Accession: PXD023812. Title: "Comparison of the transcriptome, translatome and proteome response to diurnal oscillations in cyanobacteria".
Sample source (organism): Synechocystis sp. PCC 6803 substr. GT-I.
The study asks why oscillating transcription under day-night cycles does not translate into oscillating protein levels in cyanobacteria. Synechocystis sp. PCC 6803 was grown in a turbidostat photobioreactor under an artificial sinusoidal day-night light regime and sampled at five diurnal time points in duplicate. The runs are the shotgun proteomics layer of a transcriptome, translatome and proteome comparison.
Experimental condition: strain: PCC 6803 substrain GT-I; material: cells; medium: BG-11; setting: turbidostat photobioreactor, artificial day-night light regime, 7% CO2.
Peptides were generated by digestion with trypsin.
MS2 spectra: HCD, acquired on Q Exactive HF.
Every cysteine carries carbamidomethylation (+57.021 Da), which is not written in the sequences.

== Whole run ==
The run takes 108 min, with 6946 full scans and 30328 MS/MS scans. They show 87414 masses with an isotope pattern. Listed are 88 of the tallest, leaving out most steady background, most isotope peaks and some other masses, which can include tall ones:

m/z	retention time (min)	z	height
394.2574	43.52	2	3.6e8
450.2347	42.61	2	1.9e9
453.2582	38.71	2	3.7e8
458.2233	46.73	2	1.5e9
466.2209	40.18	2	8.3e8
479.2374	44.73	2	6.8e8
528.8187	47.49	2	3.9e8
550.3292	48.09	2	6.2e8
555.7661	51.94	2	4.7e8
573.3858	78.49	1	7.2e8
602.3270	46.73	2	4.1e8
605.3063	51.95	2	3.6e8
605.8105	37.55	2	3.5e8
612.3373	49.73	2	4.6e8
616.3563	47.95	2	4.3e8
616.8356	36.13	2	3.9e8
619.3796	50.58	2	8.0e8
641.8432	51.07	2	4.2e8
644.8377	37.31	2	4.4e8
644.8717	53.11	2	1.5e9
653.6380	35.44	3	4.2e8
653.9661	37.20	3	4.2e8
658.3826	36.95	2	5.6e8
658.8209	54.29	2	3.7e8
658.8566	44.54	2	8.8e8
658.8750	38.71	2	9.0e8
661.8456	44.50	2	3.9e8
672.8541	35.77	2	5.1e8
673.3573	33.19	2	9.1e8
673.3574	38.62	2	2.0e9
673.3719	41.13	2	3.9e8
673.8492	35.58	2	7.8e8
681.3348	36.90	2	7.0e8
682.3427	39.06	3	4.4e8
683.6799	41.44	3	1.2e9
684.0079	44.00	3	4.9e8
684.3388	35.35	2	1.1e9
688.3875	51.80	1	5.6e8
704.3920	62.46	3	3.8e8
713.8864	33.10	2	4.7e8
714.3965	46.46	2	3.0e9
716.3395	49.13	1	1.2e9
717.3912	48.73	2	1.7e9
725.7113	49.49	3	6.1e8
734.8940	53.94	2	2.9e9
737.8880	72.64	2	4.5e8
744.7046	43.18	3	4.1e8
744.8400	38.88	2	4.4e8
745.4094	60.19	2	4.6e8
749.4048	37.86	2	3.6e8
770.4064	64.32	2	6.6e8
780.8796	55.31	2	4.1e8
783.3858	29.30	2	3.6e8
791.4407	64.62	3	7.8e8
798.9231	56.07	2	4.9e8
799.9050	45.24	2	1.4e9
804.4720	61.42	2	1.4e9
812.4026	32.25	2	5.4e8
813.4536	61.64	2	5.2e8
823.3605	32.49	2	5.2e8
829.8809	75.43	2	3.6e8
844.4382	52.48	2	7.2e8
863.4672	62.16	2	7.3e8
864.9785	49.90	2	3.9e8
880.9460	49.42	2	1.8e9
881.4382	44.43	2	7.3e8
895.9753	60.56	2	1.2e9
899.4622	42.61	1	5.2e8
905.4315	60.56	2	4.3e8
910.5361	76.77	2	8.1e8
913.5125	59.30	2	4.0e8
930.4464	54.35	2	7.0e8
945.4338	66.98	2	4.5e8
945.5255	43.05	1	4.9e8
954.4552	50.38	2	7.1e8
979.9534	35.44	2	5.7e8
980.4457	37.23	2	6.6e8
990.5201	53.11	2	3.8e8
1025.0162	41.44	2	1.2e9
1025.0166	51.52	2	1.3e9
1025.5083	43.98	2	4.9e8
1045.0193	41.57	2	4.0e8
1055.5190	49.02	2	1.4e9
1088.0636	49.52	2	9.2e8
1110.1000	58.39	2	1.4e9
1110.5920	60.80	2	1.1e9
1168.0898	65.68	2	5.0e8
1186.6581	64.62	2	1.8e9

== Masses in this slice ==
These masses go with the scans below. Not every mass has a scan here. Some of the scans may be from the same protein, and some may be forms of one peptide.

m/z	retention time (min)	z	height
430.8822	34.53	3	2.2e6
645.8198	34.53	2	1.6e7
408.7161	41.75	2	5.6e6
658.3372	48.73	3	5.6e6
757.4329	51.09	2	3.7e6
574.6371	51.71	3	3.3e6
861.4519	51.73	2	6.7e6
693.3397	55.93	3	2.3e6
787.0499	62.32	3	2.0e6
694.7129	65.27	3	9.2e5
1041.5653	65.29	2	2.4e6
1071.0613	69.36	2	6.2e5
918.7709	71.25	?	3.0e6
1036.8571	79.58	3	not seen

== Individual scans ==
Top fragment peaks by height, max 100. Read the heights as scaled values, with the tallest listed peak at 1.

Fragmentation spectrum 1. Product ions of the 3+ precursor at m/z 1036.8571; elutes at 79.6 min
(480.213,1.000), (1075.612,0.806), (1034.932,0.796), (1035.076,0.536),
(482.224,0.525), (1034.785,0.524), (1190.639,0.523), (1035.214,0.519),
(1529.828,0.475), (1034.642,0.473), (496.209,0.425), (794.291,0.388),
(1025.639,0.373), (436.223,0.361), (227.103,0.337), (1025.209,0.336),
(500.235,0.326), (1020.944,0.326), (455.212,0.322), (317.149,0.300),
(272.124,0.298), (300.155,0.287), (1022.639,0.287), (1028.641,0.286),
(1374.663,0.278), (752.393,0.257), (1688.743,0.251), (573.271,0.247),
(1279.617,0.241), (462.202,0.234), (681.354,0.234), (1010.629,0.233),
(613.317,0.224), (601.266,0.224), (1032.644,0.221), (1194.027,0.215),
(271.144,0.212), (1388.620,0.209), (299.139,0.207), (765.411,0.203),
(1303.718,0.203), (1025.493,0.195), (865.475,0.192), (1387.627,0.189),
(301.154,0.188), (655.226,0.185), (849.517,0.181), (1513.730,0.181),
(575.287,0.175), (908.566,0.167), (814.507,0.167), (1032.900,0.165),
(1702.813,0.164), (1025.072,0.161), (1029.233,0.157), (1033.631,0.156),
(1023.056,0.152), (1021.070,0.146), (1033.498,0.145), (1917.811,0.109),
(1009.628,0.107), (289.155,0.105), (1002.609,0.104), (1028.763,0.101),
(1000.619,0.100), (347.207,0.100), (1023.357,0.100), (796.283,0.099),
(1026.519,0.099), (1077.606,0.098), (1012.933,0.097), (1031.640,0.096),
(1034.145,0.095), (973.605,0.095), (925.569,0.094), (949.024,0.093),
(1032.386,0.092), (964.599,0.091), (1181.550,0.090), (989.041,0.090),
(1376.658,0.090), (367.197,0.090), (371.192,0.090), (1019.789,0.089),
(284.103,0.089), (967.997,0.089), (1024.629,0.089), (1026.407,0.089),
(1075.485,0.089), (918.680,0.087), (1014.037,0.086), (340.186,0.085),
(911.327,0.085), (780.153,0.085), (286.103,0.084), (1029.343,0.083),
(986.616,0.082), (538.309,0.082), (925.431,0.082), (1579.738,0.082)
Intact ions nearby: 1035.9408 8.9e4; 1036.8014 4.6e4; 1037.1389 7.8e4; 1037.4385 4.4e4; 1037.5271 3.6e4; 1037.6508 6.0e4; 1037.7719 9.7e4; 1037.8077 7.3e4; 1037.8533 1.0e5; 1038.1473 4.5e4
Best hit: FGGILN(+0.98)GLDYEVWNPEIDPLLASNFSVK, 0.90
Protein: Probable glycogen synthase 2 (glgA2, P72623)
Peak annotations:
y5-NH3++: 289.155
y10++: 538.309
y6: 681.354
y7: 752.393
y14++: 765.411
y8: 865.475
b10-H2O: 1033.498
y10: 1075.612
y11: 1190.639
b12: 1279.617
y12: 1303.718
y14: 1529.828
b14: 1579.738

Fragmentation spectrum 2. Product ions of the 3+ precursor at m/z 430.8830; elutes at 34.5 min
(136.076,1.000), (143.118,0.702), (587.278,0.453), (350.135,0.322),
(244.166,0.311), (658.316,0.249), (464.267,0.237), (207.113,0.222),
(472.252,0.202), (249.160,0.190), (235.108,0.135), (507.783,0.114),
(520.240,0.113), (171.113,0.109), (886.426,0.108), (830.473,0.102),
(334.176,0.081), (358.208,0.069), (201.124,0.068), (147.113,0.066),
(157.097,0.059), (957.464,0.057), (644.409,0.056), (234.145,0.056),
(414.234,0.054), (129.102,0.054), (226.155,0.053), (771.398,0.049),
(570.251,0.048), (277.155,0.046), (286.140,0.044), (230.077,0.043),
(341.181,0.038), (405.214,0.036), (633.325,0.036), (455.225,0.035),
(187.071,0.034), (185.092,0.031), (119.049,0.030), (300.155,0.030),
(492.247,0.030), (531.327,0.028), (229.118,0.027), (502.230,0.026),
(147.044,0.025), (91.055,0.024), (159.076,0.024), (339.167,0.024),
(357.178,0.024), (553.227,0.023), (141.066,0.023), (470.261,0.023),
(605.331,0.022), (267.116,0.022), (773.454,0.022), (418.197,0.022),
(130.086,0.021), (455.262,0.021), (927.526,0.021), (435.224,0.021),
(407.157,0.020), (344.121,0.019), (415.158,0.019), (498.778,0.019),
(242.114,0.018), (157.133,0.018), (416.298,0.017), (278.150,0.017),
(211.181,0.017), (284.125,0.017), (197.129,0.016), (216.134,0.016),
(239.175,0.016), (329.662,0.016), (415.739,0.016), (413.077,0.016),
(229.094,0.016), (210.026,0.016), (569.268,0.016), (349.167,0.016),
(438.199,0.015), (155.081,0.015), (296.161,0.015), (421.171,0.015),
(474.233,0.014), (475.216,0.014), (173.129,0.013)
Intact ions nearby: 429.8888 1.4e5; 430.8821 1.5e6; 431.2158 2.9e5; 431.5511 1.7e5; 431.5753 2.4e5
Best hit: GIYADLADNNPK, 0.99
Protein: Isoleucine--tRNA ligase (ileS, P73505)
Peak annotations:
y1-H2O: 129.102
y1-NH3: 130.086
Imm-Y: 136.076
a2: 143.118
y1: 147.113
int. AD-CO: 159.076
b2: 171.113
int. AD: 187.071
int. DL-CO: 201.124
int. YA-CO: 207.113
y2-H2O: 226.155
int. NN: 229.094
int. DL: 229.118
int. DN: 230.077
int. YA: 235.108
y2: 244.166
int. ADL: 300.155
y6++: 329.662
b3: 334.176
y3-NH3: 341.181
int. DNN: 344.121
int. YAD: 350.135
y3: 358.208
b4: 405.214
int. ADNN: 415.158
y4-NH3: 455.225
y4: 472.252
a5: 492.247
b5-H2O: 502.230
b5: 520.240
y5-H2O: 569.268
y5-NH3: 570.251
y5: 587.278
a6: 605.331
b6: 633.325
y6: 658.316
y7: 771.398
y8: 886.426
y9: 957.464
Probably mixed in: YLSPGELDRIK (3+), giving b2 277.155, y3 416.298, y4 531.327, y5 644.409, y6 773.454, y7 830.473, y8 927.526

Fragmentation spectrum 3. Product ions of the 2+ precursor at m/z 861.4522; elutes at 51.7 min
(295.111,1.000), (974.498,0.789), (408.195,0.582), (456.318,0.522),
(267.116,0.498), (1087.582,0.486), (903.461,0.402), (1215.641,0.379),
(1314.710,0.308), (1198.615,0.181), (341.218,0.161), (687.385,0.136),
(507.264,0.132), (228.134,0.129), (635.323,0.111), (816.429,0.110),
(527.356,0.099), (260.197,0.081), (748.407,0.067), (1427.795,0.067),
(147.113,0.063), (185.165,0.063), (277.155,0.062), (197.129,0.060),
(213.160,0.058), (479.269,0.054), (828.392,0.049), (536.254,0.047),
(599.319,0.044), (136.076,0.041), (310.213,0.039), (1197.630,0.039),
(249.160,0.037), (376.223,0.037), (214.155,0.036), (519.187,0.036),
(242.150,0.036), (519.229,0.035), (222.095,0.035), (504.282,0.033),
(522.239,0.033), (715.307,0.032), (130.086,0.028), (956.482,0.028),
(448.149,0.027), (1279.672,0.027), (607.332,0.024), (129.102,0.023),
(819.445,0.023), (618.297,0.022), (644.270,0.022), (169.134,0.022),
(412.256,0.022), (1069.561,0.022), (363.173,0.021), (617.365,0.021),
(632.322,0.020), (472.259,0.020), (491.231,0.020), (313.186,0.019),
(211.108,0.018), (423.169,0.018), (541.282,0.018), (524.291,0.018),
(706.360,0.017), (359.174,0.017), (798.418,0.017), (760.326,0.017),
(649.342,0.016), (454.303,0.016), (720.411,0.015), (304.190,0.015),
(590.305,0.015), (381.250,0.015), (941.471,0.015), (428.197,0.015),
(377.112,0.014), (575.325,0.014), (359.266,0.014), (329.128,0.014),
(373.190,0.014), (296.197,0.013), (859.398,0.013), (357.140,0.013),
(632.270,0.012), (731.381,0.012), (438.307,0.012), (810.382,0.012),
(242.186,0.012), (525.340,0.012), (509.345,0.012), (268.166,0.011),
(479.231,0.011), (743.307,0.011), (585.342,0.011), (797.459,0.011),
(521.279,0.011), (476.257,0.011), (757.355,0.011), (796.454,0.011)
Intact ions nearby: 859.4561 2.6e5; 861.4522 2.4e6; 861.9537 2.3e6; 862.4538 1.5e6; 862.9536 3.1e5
Best hit: MYIVQIASECAPVIK, 0.99
Protein: Probable glycogen synthase 2 (glgA2, P72623)
Peak annotations:
y1-H2O: 129.102
y1-NH3: 130.086
Imm-Y: 136.076
y1: 147.113
int. PV-CO: 169.134
int. IV-CO: 185.165
int. PV: 197.129
int. IV: 213.160
int. QI-CO: 214.155
int. VQ: 228.134
int. QI: 242.150
y2-H2O: 242.186
int. YI-CO: 249.160
y2: 260.197
a2: 267.116
int. APV: 268.166
int. YI: 277.155
b2: 295.111
int. PVI: 310.213
int. QIA: 313.186
int. CAP: 329.128
int. IVQ: 341.218
y3: 359.266
int. YIV: 376.223
int. SEC: 377.112
int. APVI: 381.250
b3: 408.195
int. VQIA: 412.256
int. CAPV: 428.197
y4-H2O: 438.307
int. ASEC: 448.149
int. IVQI: 454.303
y4: 456.318
a4: 479.269
int. YIVQ: 504.282
b4: 507.264
y5: 527.356
y11-H2O++: 599.319
a5: 607.332
b5-NH3: 618.297
b5: 635.323
y12-NH3++: 649.342
y6: 687.385
a6: 720.411
b6-NH3: 731.381
b6: 748.407
y7-H2O: 798.418
y7: 816.429
b7: 819.445
y8: 903.461
y9-H2O: 956.482
y9: 974.498
y10: 1087.582
y11-H2O: 1197.630
y11-NH3: 1198.615
y11: 1215.641
y12: 1314.710
y13: 1427.795

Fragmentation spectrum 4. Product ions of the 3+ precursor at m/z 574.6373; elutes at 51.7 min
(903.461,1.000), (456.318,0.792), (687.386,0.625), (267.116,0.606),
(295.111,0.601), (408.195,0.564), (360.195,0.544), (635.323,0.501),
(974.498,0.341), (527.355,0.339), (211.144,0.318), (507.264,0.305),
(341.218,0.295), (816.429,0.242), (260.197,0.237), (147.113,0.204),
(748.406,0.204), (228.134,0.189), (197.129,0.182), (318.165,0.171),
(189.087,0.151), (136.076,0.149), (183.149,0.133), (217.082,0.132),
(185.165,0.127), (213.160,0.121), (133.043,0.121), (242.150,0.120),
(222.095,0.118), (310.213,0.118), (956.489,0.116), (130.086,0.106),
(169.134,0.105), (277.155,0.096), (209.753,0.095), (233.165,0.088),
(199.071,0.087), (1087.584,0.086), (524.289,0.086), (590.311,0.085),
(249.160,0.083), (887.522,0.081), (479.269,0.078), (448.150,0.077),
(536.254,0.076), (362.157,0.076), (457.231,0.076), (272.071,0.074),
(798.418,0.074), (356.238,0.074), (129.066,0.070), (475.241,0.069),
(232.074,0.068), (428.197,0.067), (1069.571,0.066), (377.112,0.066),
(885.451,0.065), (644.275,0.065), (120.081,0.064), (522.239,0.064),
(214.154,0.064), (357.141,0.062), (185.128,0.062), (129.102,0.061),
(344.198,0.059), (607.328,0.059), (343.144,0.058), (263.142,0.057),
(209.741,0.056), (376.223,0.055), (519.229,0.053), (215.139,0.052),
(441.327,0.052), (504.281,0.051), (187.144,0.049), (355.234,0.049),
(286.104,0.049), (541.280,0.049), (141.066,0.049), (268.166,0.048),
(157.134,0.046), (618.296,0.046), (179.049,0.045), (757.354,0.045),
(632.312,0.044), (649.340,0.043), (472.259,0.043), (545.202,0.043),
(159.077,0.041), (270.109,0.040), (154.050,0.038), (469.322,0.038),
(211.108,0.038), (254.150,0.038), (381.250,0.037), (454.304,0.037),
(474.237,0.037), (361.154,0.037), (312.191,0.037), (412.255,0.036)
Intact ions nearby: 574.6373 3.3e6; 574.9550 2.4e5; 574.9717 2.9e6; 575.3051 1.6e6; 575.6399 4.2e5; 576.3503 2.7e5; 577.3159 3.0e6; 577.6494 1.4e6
Same neutral mass as scan 3, in a different charge state and at about the same time. Shared peaks include scan 3's y2, y4, y5, y6, y7, y8, y9 and y10.
Best hit: MYIVQIASECAPVIK, 0.99
Protein: Probable glycogen synthase 2 (glgA2, P72623)
Peak annotations:
y1-H2O: 129.102
y1-NH3: 130.086
Imm-C(cam): 133.043
Imm-Y: 136.076
int. AS-H2O: 141.066
y1: 147.113
int. IA-CO: 157.134
int. AS: 159.077
int. PV-CO: 169.134
int. IA: 185.128
int. IV-CO: 185.165
int. SE-CO: 189.087
int. PV: 197.129
int. SE-H2O: 199.071
int. IV: 213.160
int. QI-CO: 214.154
int. SE: 217.082
int. VQ: 228.134
int. CA: 232.074
int. QI: 242.150
int. YI-CO: 249.160
y2: 260.197
a2: 267.116
int. APV: 268.166
int. YI: 277.155
b2: 295.111
int. PVI: 310.213
int. IVQ: 341.218
y6++: 344.198
int. YIV: 376.223
int. SEC: 377.112
int. APVI: 381.250
b3: 408.195
int. VQIA: 412.255
int. CAPV: 428.197
int. ASEC: 448.150
int. IVQI: 454.304
y4: 456.318
a4: 479.269
int. YIVQ: 504.281
b4: 507.264
y5: 527.355
a5: 607.328
b5-NH3: 618.296
b5: 635.323
y12-NH3++: 649.340
y6: 687.386
b6: 748.406
y7-H2O: 798.418
y7: 816.429
y8-H2O: 885.451
y8: 903.461
y9-H2O: 956.489
y9: 974.498
y10-H2O: 1069.571
y10: 1087.584

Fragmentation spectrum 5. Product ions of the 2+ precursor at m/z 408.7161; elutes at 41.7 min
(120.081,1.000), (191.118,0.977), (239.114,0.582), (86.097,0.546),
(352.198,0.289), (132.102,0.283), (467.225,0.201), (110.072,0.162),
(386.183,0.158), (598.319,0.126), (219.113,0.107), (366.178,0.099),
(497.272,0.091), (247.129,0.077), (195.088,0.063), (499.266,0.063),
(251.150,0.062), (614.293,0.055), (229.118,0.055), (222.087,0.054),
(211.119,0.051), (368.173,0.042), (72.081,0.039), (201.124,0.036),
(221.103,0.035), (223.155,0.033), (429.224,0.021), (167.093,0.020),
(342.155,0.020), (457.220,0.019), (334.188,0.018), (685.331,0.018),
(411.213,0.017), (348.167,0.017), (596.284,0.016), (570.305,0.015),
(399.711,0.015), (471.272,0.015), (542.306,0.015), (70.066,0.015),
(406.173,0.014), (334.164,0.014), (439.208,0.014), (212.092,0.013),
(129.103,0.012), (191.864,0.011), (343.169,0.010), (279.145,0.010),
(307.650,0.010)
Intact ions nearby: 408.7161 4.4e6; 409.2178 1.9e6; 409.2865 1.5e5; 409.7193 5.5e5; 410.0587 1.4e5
Best hit: AFTHLDL, 0.95
Protein: Gamma-glutamyl phosphate reductase 1 (proA1, P54902)
Peak annotations:
Imm-L/I: 86.097
Imm-H: 110.072
Imm-F: 120.081
y1: 132.102
a2: 191.118
int. TH-CO: 211.119
b2: 219.113
int. TH-H2O: 221.103
int. HL-CO: 223.155
y2-H2O: 229.118
int. TH: 239.114
y2: 247.129
int. HL: 251.150
b6-H2O++: 334.164
int. THL-H2O: 334.188
b6++: 343.169
int. THL: 352.198
int. HLD: 366.178
int. FTH-H2O: 368.173
int. FTH: 386.183
prec-H2O++: 399.711
a4: 429.224
b4-H2O: 439.208
b4: 457.220
int. THLD: 467.225
y4: 497.272
int. FTHL: 499.266
a5: 542.306
b5: 570.305
y5: 598.319
b6: 685.331

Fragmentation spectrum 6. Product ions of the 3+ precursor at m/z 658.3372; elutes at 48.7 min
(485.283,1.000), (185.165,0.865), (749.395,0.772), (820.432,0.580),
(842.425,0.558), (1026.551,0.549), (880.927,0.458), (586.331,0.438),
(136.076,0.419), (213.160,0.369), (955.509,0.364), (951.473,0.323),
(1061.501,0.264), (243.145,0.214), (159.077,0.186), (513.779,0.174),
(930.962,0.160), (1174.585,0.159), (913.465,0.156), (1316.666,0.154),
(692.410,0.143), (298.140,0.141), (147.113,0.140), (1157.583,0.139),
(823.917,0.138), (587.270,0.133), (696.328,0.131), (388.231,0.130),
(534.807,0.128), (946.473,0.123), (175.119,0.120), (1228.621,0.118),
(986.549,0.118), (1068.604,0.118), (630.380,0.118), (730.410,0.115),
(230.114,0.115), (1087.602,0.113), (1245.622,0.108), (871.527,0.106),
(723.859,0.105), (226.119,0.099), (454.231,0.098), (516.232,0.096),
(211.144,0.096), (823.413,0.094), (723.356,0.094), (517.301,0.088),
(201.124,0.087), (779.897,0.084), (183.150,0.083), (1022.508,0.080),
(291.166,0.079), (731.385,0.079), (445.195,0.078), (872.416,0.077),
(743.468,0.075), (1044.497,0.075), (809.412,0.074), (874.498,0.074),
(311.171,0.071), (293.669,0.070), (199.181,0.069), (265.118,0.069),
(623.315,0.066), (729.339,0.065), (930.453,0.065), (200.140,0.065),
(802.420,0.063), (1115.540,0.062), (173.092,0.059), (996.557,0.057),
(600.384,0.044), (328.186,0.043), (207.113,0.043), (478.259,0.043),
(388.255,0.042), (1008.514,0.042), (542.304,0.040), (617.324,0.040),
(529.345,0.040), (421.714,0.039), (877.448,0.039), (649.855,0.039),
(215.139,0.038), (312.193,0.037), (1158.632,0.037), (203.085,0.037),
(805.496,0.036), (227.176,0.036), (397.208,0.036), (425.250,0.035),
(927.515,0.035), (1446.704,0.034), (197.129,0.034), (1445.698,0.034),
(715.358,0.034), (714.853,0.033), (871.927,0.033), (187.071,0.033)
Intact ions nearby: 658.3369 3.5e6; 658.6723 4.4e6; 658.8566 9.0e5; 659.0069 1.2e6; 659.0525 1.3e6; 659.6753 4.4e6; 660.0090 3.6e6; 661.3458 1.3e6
Best hit: IVDSLEAAIDHINQYGSK, 0.99
Protein: Gamma-glutamyl phosphate reductase 1 (proA1, P54902)
Peak annotations:
Imm-Y: 136.076
y1: 147.113
a2: 185.165
b2: 213.160
y3: 291.166
b3: 328.186
b4-H2O: 397.208
int. DSLE: 445.195
y4: 454.231
y11++: 623.315
y6: 696.328
y13++: 723.356
y13++ isotope: 723.859
y14++: 779.897
y7: 809.412
y15++: 823.413
y15++ isotope: 823.917
y16-H2O++: 871.927
y16-NH3++: 872.416
y16++: 880.927
y17++: 930.453
y8: 946.473
y9: 1061.501
y10: 1174.585
y11: 1245.622
y12: 1316.666
y13: 1445.698
y13 isotope: 1446.704

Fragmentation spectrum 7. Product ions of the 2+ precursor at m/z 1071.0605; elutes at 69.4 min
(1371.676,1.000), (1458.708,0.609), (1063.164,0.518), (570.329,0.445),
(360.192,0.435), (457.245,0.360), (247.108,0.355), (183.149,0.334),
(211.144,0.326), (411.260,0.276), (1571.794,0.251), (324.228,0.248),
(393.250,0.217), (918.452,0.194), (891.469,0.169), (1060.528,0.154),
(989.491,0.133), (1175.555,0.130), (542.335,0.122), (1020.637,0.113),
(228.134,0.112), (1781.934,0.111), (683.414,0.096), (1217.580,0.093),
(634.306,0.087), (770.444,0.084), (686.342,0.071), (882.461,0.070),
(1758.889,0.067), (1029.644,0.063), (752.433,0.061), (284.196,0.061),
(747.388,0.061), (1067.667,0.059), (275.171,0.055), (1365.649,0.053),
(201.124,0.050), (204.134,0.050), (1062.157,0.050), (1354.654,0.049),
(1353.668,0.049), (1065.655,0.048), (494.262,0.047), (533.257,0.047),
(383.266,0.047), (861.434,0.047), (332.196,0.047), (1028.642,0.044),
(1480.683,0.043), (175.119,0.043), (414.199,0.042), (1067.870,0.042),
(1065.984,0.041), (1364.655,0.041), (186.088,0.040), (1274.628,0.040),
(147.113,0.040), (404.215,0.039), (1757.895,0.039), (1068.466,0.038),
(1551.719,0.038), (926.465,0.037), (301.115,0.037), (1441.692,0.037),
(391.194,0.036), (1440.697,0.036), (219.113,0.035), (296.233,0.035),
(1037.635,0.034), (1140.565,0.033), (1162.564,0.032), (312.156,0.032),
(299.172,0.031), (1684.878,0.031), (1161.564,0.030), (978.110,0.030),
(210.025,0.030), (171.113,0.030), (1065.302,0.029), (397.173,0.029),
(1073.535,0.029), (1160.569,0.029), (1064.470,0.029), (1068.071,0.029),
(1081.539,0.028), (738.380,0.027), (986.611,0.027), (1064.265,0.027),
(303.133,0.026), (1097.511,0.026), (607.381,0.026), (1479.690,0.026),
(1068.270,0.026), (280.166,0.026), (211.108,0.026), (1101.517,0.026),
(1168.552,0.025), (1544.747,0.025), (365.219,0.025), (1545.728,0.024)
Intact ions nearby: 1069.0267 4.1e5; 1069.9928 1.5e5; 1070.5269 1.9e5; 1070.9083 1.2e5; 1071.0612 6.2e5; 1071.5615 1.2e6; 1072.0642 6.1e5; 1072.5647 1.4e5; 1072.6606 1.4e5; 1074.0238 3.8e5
Best hit: (+26.02)-YGLPILSPVDAAGNLTEEAGK, 0.90
Protein: Isoleucine--tRNA ligase (ileS, P73505)
Peak annotations:
y1: 147.113
int. GL: 171.113
int. LP-CO: 183.149
int. LS: 201.124
y2: 204.134
int. LP: 211.144
a2: 219.113
int. NL: 228.134
b2: 247.108
y3: 275.171
int. PVD: 312.156
int. LPI: 324.228
a3: 332.196
b3: 360.192
y4: 404.215
int. PILS: 411.260
b4: 457.245
y5: 533.257
a5: 542.335
b5: 570.329
int. PILSPV: 607.381
y6: 634.306
b6: 683.414
y14++: 686.342
y7: 747.388
b7-H2O: 752.433
b7: 770.444
y8: 861.434
y18-H2O++: 882.461
y18++: 891.469
y9: 918.452
y10: 989.491
y11: 1060.528
y12: 1175.555
y13: 1274.628
y14-H2O: 1353.668
y14-NH3: 1354.654
y14: 1371.676
y15-H2O: 1440.697
y15-NH3: 1441.692
y15: 1458.708
y16: 1571.794
y17: 1684.878
y18: 1781.934

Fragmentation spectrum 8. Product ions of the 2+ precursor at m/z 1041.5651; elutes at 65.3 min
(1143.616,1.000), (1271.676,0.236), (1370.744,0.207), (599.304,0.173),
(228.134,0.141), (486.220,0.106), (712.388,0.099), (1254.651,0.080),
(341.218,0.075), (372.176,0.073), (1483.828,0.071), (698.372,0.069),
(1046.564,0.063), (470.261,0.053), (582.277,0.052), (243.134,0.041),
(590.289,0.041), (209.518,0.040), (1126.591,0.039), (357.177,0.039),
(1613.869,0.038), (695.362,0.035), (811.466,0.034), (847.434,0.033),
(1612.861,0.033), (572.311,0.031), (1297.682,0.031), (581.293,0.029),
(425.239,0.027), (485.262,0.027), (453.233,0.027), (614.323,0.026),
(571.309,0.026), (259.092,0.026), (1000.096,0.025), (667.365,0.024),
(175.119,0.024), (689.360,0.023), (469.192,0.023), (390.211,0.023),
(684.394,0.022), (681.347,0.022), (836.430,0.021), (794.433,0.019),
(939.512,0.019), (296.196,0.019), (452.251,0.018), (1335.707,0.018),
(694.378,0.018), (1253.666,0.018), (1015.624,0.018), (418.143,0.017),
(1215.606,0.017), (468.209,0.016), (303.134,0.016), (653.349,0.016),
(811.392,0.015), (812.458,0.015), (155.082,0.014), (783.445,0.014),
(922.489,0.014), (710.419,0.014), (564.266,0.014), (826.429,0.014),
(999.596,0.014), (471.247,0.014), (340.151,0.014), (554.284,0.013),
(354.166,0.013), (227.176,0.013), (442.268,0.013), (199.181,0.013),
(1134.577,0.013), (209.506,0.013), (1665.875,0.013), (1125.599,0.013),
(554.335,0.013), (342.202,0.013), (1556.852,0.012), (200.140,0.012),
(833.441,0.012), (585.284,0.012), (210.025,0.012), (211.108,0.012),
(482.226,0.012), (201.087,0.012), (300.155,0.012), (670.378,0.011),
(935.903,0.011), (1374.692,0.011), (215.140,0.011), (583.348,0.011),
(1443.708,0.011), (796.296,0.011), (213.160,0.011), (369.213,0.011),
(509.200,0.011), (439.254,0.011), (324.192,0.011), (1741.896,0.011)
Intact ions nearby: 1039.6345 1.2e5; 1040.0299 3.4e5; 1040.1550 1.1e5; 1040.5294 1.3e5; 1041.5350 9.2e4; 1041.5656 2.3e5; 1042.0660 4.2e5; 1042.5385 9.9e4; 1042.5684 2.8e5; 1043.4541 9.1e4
Best hit: INLEEIVQPPLFVAENTR, 0.99
Protein: UPF0053 protein sll0260 (sll0260, P74409)
Peak annotations:
y1: 175.119
a2: 200.140
int. AE: 201.087
b2-NH3: 211.108
int. IV: 213.160
int. LE-CO: 215.140
b2: 228.134
int. LE: 243.134
int. EE: 259.092
int. VAE: 300.155
b3-NH3: 324.192
b3: 341.218
int. EIV: 342.202
int. LEE-H2O: 354.166
int. NLE: 357.177
int. LEE: 372.176
y3: 390.211
a4: 442.268
b4-H2O: 452.251
b4-NH3: 453.233
b4: 470.261
int. EEIV: 471.247
int. LEEI: 485.262
int. NLEE: 486.220
int. PPLFV: 554.335
a5: 571.309
y10++: 572.311
b5-H2O: 581.293
b5-NH3: 582.277
y5: 590.289
b5: 599.304
a6: 684.394
y6: 689.360
b6-H2O: 694.378
b6-NH3: 695.362
b6: 712.388
b7-NH3: 794.433
y7: 836.430
b8-NH3: 922.489
b8: 939.512
y9: 1046.564
y10-H2O: 1125.599
y10-NH3: 1126.591
y10: 1143.616
y11-H2O: 1253.666
y11-NH3: 1254.651
y11: 1271.676
y12: 1370.744
y13: 1483.828
y14: 1612.861
y14 isotope: 1613.869

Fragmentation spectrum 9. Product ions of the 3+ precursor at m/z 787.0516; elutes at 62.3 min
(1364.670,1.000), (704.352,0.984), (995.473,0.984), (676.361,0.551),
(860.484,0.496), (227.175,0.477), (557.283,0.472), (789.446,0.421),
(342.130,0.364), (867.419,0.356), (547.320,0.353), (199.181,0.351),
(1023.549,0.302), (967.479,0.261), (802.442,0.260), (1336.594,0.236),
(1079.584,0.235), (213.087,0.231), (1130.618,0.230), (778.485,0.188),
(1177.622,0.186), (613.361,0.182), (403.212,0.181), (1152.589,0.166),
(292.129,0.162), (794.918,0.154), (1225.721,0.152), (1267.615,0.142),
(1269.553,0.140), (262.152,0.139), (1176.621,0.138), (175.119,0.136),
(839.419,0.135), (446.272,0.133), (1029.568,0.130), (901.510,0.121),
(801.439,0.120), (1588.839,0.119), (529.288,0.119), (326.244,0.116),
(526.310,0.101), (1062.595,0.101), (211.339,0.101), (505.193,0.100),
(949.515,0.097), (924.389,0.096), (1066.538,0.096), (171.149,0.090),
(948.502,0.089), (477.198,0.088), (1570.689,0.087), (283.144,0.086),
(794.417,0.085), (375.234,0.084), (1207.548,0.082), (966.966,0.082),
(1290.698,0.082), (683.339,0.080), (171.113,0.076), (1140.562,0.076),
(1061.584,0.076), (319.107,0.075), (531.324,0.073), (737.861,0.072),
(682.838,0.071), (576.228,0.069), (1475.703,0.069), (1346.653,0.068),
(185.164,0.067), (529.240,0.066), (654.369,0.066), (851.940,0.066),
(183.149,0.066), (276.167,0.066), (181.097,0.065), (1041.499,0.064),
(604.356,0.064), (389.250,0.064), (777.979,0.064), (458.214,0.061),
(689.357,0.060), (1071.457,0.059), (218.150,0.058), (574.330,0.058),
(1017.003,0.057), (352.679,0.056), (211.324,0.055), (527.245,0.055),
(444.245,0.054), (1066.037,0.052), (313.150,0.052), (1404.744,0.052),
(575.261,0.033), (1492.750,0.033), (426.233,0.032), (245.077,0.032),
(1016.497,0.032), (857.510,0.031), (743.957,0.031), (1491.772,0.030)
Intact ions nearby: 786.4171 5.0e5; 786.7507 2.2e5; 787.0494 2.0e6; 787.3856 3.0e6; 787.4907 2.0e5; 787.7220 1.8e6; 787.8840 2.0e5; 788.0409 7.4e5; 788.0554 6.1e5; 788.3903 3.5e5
Best hit: RN(-17.03)GFVFYQPDEYALETALSR, 0.70
Protein: Probable glycogen synthase 2 (glgA2, P72623), if the peptide is right
Peak annotations:
y1: 175.119
int. PD: 213.087
int. DE: 245.077
y2: 262.152
int. YQ: 292.129
int. PDE: 342.130
b6++: 352.679
y3: 375.234
y4: 446.272
b4: 458.214
int. PDEY: 505.193
a5: 529.288
y5: 547.320
b5: 557.283
int. PDEYA: 576.228
y6: 676.361
y12++: 682.838
y12++ isotope: 683.339
b6: 704.352
y13-H2O++: 737.861
y7: 789.446
a7: 839.419
y8: 860.484
b7: 867.419
a8: 967.479
b8: 995.473
y17-NH3++: 1016.497
y17-NH3++ isotope: 1017.003
y9: 1023.549
y10: 1152.589
b10: 1207.548
y11: 1267.615
b11: 1336.594
y12-H2O: 1346.653
y12: 1364.670
y13-NH3: 1475.703
b13: 1570.689

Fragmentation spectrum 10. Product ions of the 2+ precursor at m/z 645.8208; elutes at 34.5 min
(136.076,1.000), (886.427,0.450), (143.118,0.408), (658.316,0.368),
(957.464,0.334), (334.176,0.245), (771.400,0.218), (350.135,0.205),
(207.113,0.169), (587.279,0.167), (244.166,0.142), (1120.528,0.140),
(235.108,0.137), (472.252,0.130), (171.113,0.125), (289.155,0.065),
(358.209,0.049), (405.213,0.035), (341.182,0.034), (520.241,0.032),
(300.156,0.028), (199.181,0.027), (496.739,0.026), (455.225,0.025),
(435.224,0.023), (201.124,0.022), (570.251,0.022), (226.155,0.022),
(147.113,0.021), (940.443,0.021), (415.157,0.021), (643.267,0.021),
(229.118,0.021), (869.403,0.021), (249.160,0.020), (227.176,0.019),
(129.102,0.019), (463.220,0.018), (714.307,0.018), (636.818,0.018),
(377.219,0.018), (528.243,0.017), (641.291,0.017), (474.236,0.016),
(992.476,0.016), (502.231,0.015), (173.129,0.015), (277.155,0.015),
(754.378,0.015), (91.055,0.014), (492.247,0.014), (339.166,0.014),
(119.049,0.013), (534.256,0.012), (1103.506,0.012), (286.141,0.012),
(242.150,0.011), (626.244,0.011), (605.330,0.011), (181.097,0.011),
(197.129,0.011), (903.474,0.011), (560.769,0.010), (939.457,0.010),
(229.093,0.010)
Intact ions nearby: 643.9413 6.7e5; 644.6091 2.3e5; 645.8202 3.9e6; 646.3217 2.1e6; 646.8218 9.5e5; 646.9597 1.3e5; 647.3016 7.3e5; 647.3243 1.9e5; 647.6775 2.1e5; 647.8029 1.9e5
Same neutral mass as scan 2, at another charge and at about the same time. Recurring here: that scan's y2, y3, y4, y5, y6, y7, y8 and y9.
Best hit: GIYADLADNNPK, 0.99
Protein: Isoleucine--tRNA ligase (ileS, P73505)
Peak annotations:
y1-H2O: 129.102
Imm-Y: 136.076
a2: 143.118
y1: 147.113
b2: 171.113
int. DL-CO: 201.124
int. YA-CO: 207.113
y2-H2O: 226.155
int. NN: 229.093
int. DL: 229.118
int. YA: 235.108
y2: 244.166
int. IY-CO: 249.160
int. IY: 277.155
int. ADL: 300.156
b3: 334.176
y3-NH3: 341.182
int. YAD: 350.135
y3: 358.209
a4: 377.219
b4: 405.213
int. ADNN: 415.157
y4-NH3: 455.225
int. IYAD: 463.220
y4: 472.252
a5: 492.247
b5-H2O: 502.231
b5: 520.241
y10++: 560.769
y5-NH3: 570.251
y5: 587.279
prec-H2O++: 636.818
y6-NH3: 641.291
y6: 658.316
y7-NH3: 754.378
y7: 771.400
y8-NH3: 869.403
y8: 886.427
y9-H2O: 939.457
y9-NH3: 940.443
y9: 957.464
y10-NH3: 1103.506
y10: 1120.528

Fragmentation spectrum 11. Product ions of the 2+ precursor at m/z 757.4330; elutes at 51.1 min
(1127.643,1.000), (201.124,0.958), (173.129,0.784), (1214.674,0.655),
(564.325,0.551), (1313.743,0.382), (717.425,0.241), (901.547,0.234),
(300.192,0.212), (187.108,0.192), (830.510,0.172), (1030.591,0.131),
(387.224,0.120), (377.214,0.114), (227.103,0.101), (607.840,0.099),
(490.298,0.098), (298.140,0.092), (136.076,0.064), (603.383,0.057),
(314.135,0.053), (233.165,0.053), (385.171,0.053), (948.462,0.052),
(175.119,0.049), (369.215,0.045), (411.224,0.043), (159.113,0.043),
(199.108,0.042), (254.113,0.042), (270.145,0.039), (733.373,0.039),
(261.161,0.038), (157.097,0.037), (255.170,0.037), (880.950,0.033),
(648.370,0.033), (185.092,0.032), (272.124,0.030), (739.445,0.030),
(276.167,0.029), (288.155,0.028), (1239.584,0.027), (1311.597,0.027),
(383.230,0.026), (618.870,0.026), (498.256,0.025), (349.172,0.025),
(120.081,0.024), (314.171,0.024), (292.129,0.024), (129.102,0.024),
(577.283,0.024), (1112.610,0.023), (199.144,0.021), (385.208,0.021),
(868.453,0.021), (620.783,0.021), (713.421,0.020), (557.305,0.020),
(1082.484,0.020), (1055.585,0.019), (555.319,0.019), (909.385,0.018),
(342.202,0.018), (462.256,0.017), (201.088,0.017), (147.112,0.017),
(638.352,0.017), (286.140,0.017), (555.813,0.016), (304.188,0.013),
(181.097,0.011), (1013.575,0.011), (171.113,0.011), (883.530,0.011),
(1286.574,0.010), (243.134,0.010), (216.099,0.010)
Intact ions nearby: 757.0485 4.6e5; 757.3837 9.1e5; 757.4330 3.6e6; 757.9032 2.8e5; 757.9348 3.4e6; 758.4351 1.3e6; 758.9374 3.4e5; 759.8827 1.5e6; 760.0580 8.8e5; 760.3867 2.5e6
Best hit: TVVSPEAINLLTTR, 0.99
Protein: Gamma-glutamyl phosphate reductase 1 (proA1, P54902)
Peak annotations:
int. SP-CO: 157.097
int. VS-CO: 159.113
a2: 173.129
y1: 175.119
int. SP: 185.092
int. VS: 187.108
int. PE-CO: 199.108
int. VV: 199.144
int. EA: 201.088
b2: 201.124
int. PE: 227.103
y2: 276.167
int. PEA: 298.140
b3: 300.192
int. SPE: 314.135
int. EAI: 314.171
b4-H2O: 369.215
y3: 377.214
int. VVSP: 383.230
int. SPEA: 385.171
b4: 387.224
int. PEAI: 411.224
y4: 490.298
y10-H2O++: 555.319
y10-NH3++: 555.813
y10++: 564.325
y5: 603.383
y11++: 607.840
int. PEAINL: 638.352
y12-H2O++: 648.370
y6: 717.425
y7: 830.510
y8-H2O: 883.530
y8: 901.547
y9: 1030.591
y10: 1127.643
y11: 1214.674
y12: 1313.743
Probably mixed in: FLVNEVQTVYQSQGVDISDK (3+), giving y1 147.112, b2 261.161, y3 349.172, y4 462.256, y5 577.283, y7 733.373, y9 948.462, y11 1239.584

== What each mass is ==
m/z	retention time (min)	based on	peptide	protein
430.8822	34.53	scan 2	GIYADLADNNPK	ileS
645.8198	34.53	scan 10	GIYADLADNNPK	ileS
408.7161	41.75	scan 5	AFTHLDL	proA1
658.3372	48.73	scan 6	IVDSLEAAIDHINQYGSK	proA1
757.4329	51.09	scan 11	TVVSPEAINLLTTR	proA1
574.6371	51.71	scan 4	MYIVQIASECAPVIK	glgA2
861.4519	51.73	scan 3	MYIVQIASECAPVIK	glgA2
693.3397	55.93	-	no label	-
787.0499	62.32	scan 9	RN(-17.03)GFVFYQPDEYALETALSR (uncertain)	glgA2, if the peptide is right
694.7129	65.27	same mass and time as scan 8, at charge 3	INLEEIVQPPLFVAENTR	sll0260
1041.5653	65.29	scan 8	INLEEIVQPPLFVAENTR	sll0260
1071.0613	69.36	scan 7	(+26.02)-YGLPILSPVDAAGNLTEEAGK	ileS
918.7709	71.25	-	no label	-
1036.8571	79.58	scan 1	FGGILN(+0.98)GLDYEVWNPEIDPLLASNFSVK	glgA2

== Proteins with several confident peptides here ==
- Scans 1, 3 and 4: 2 peptides of Probable glycogen synthase 2 (glgA2, P72623). These scans cover residues 1-15 and 249-276 of its 491 residues. Scan 9 may belong here too.
- Scans 2, 7 and 10: 2 peptides of Isoleucine--tRNA ligase (ileS, P73505). These scans cover residues 39-50 and 357-377 of its 988 residues.
- Scans 5, 6 and 11: 3 peptides of Gamma-glutamyl phosphate reductase 1 (proA1, P54902). These scans cover residues 174-187, 323-340 and 427-433 of its 433 residues.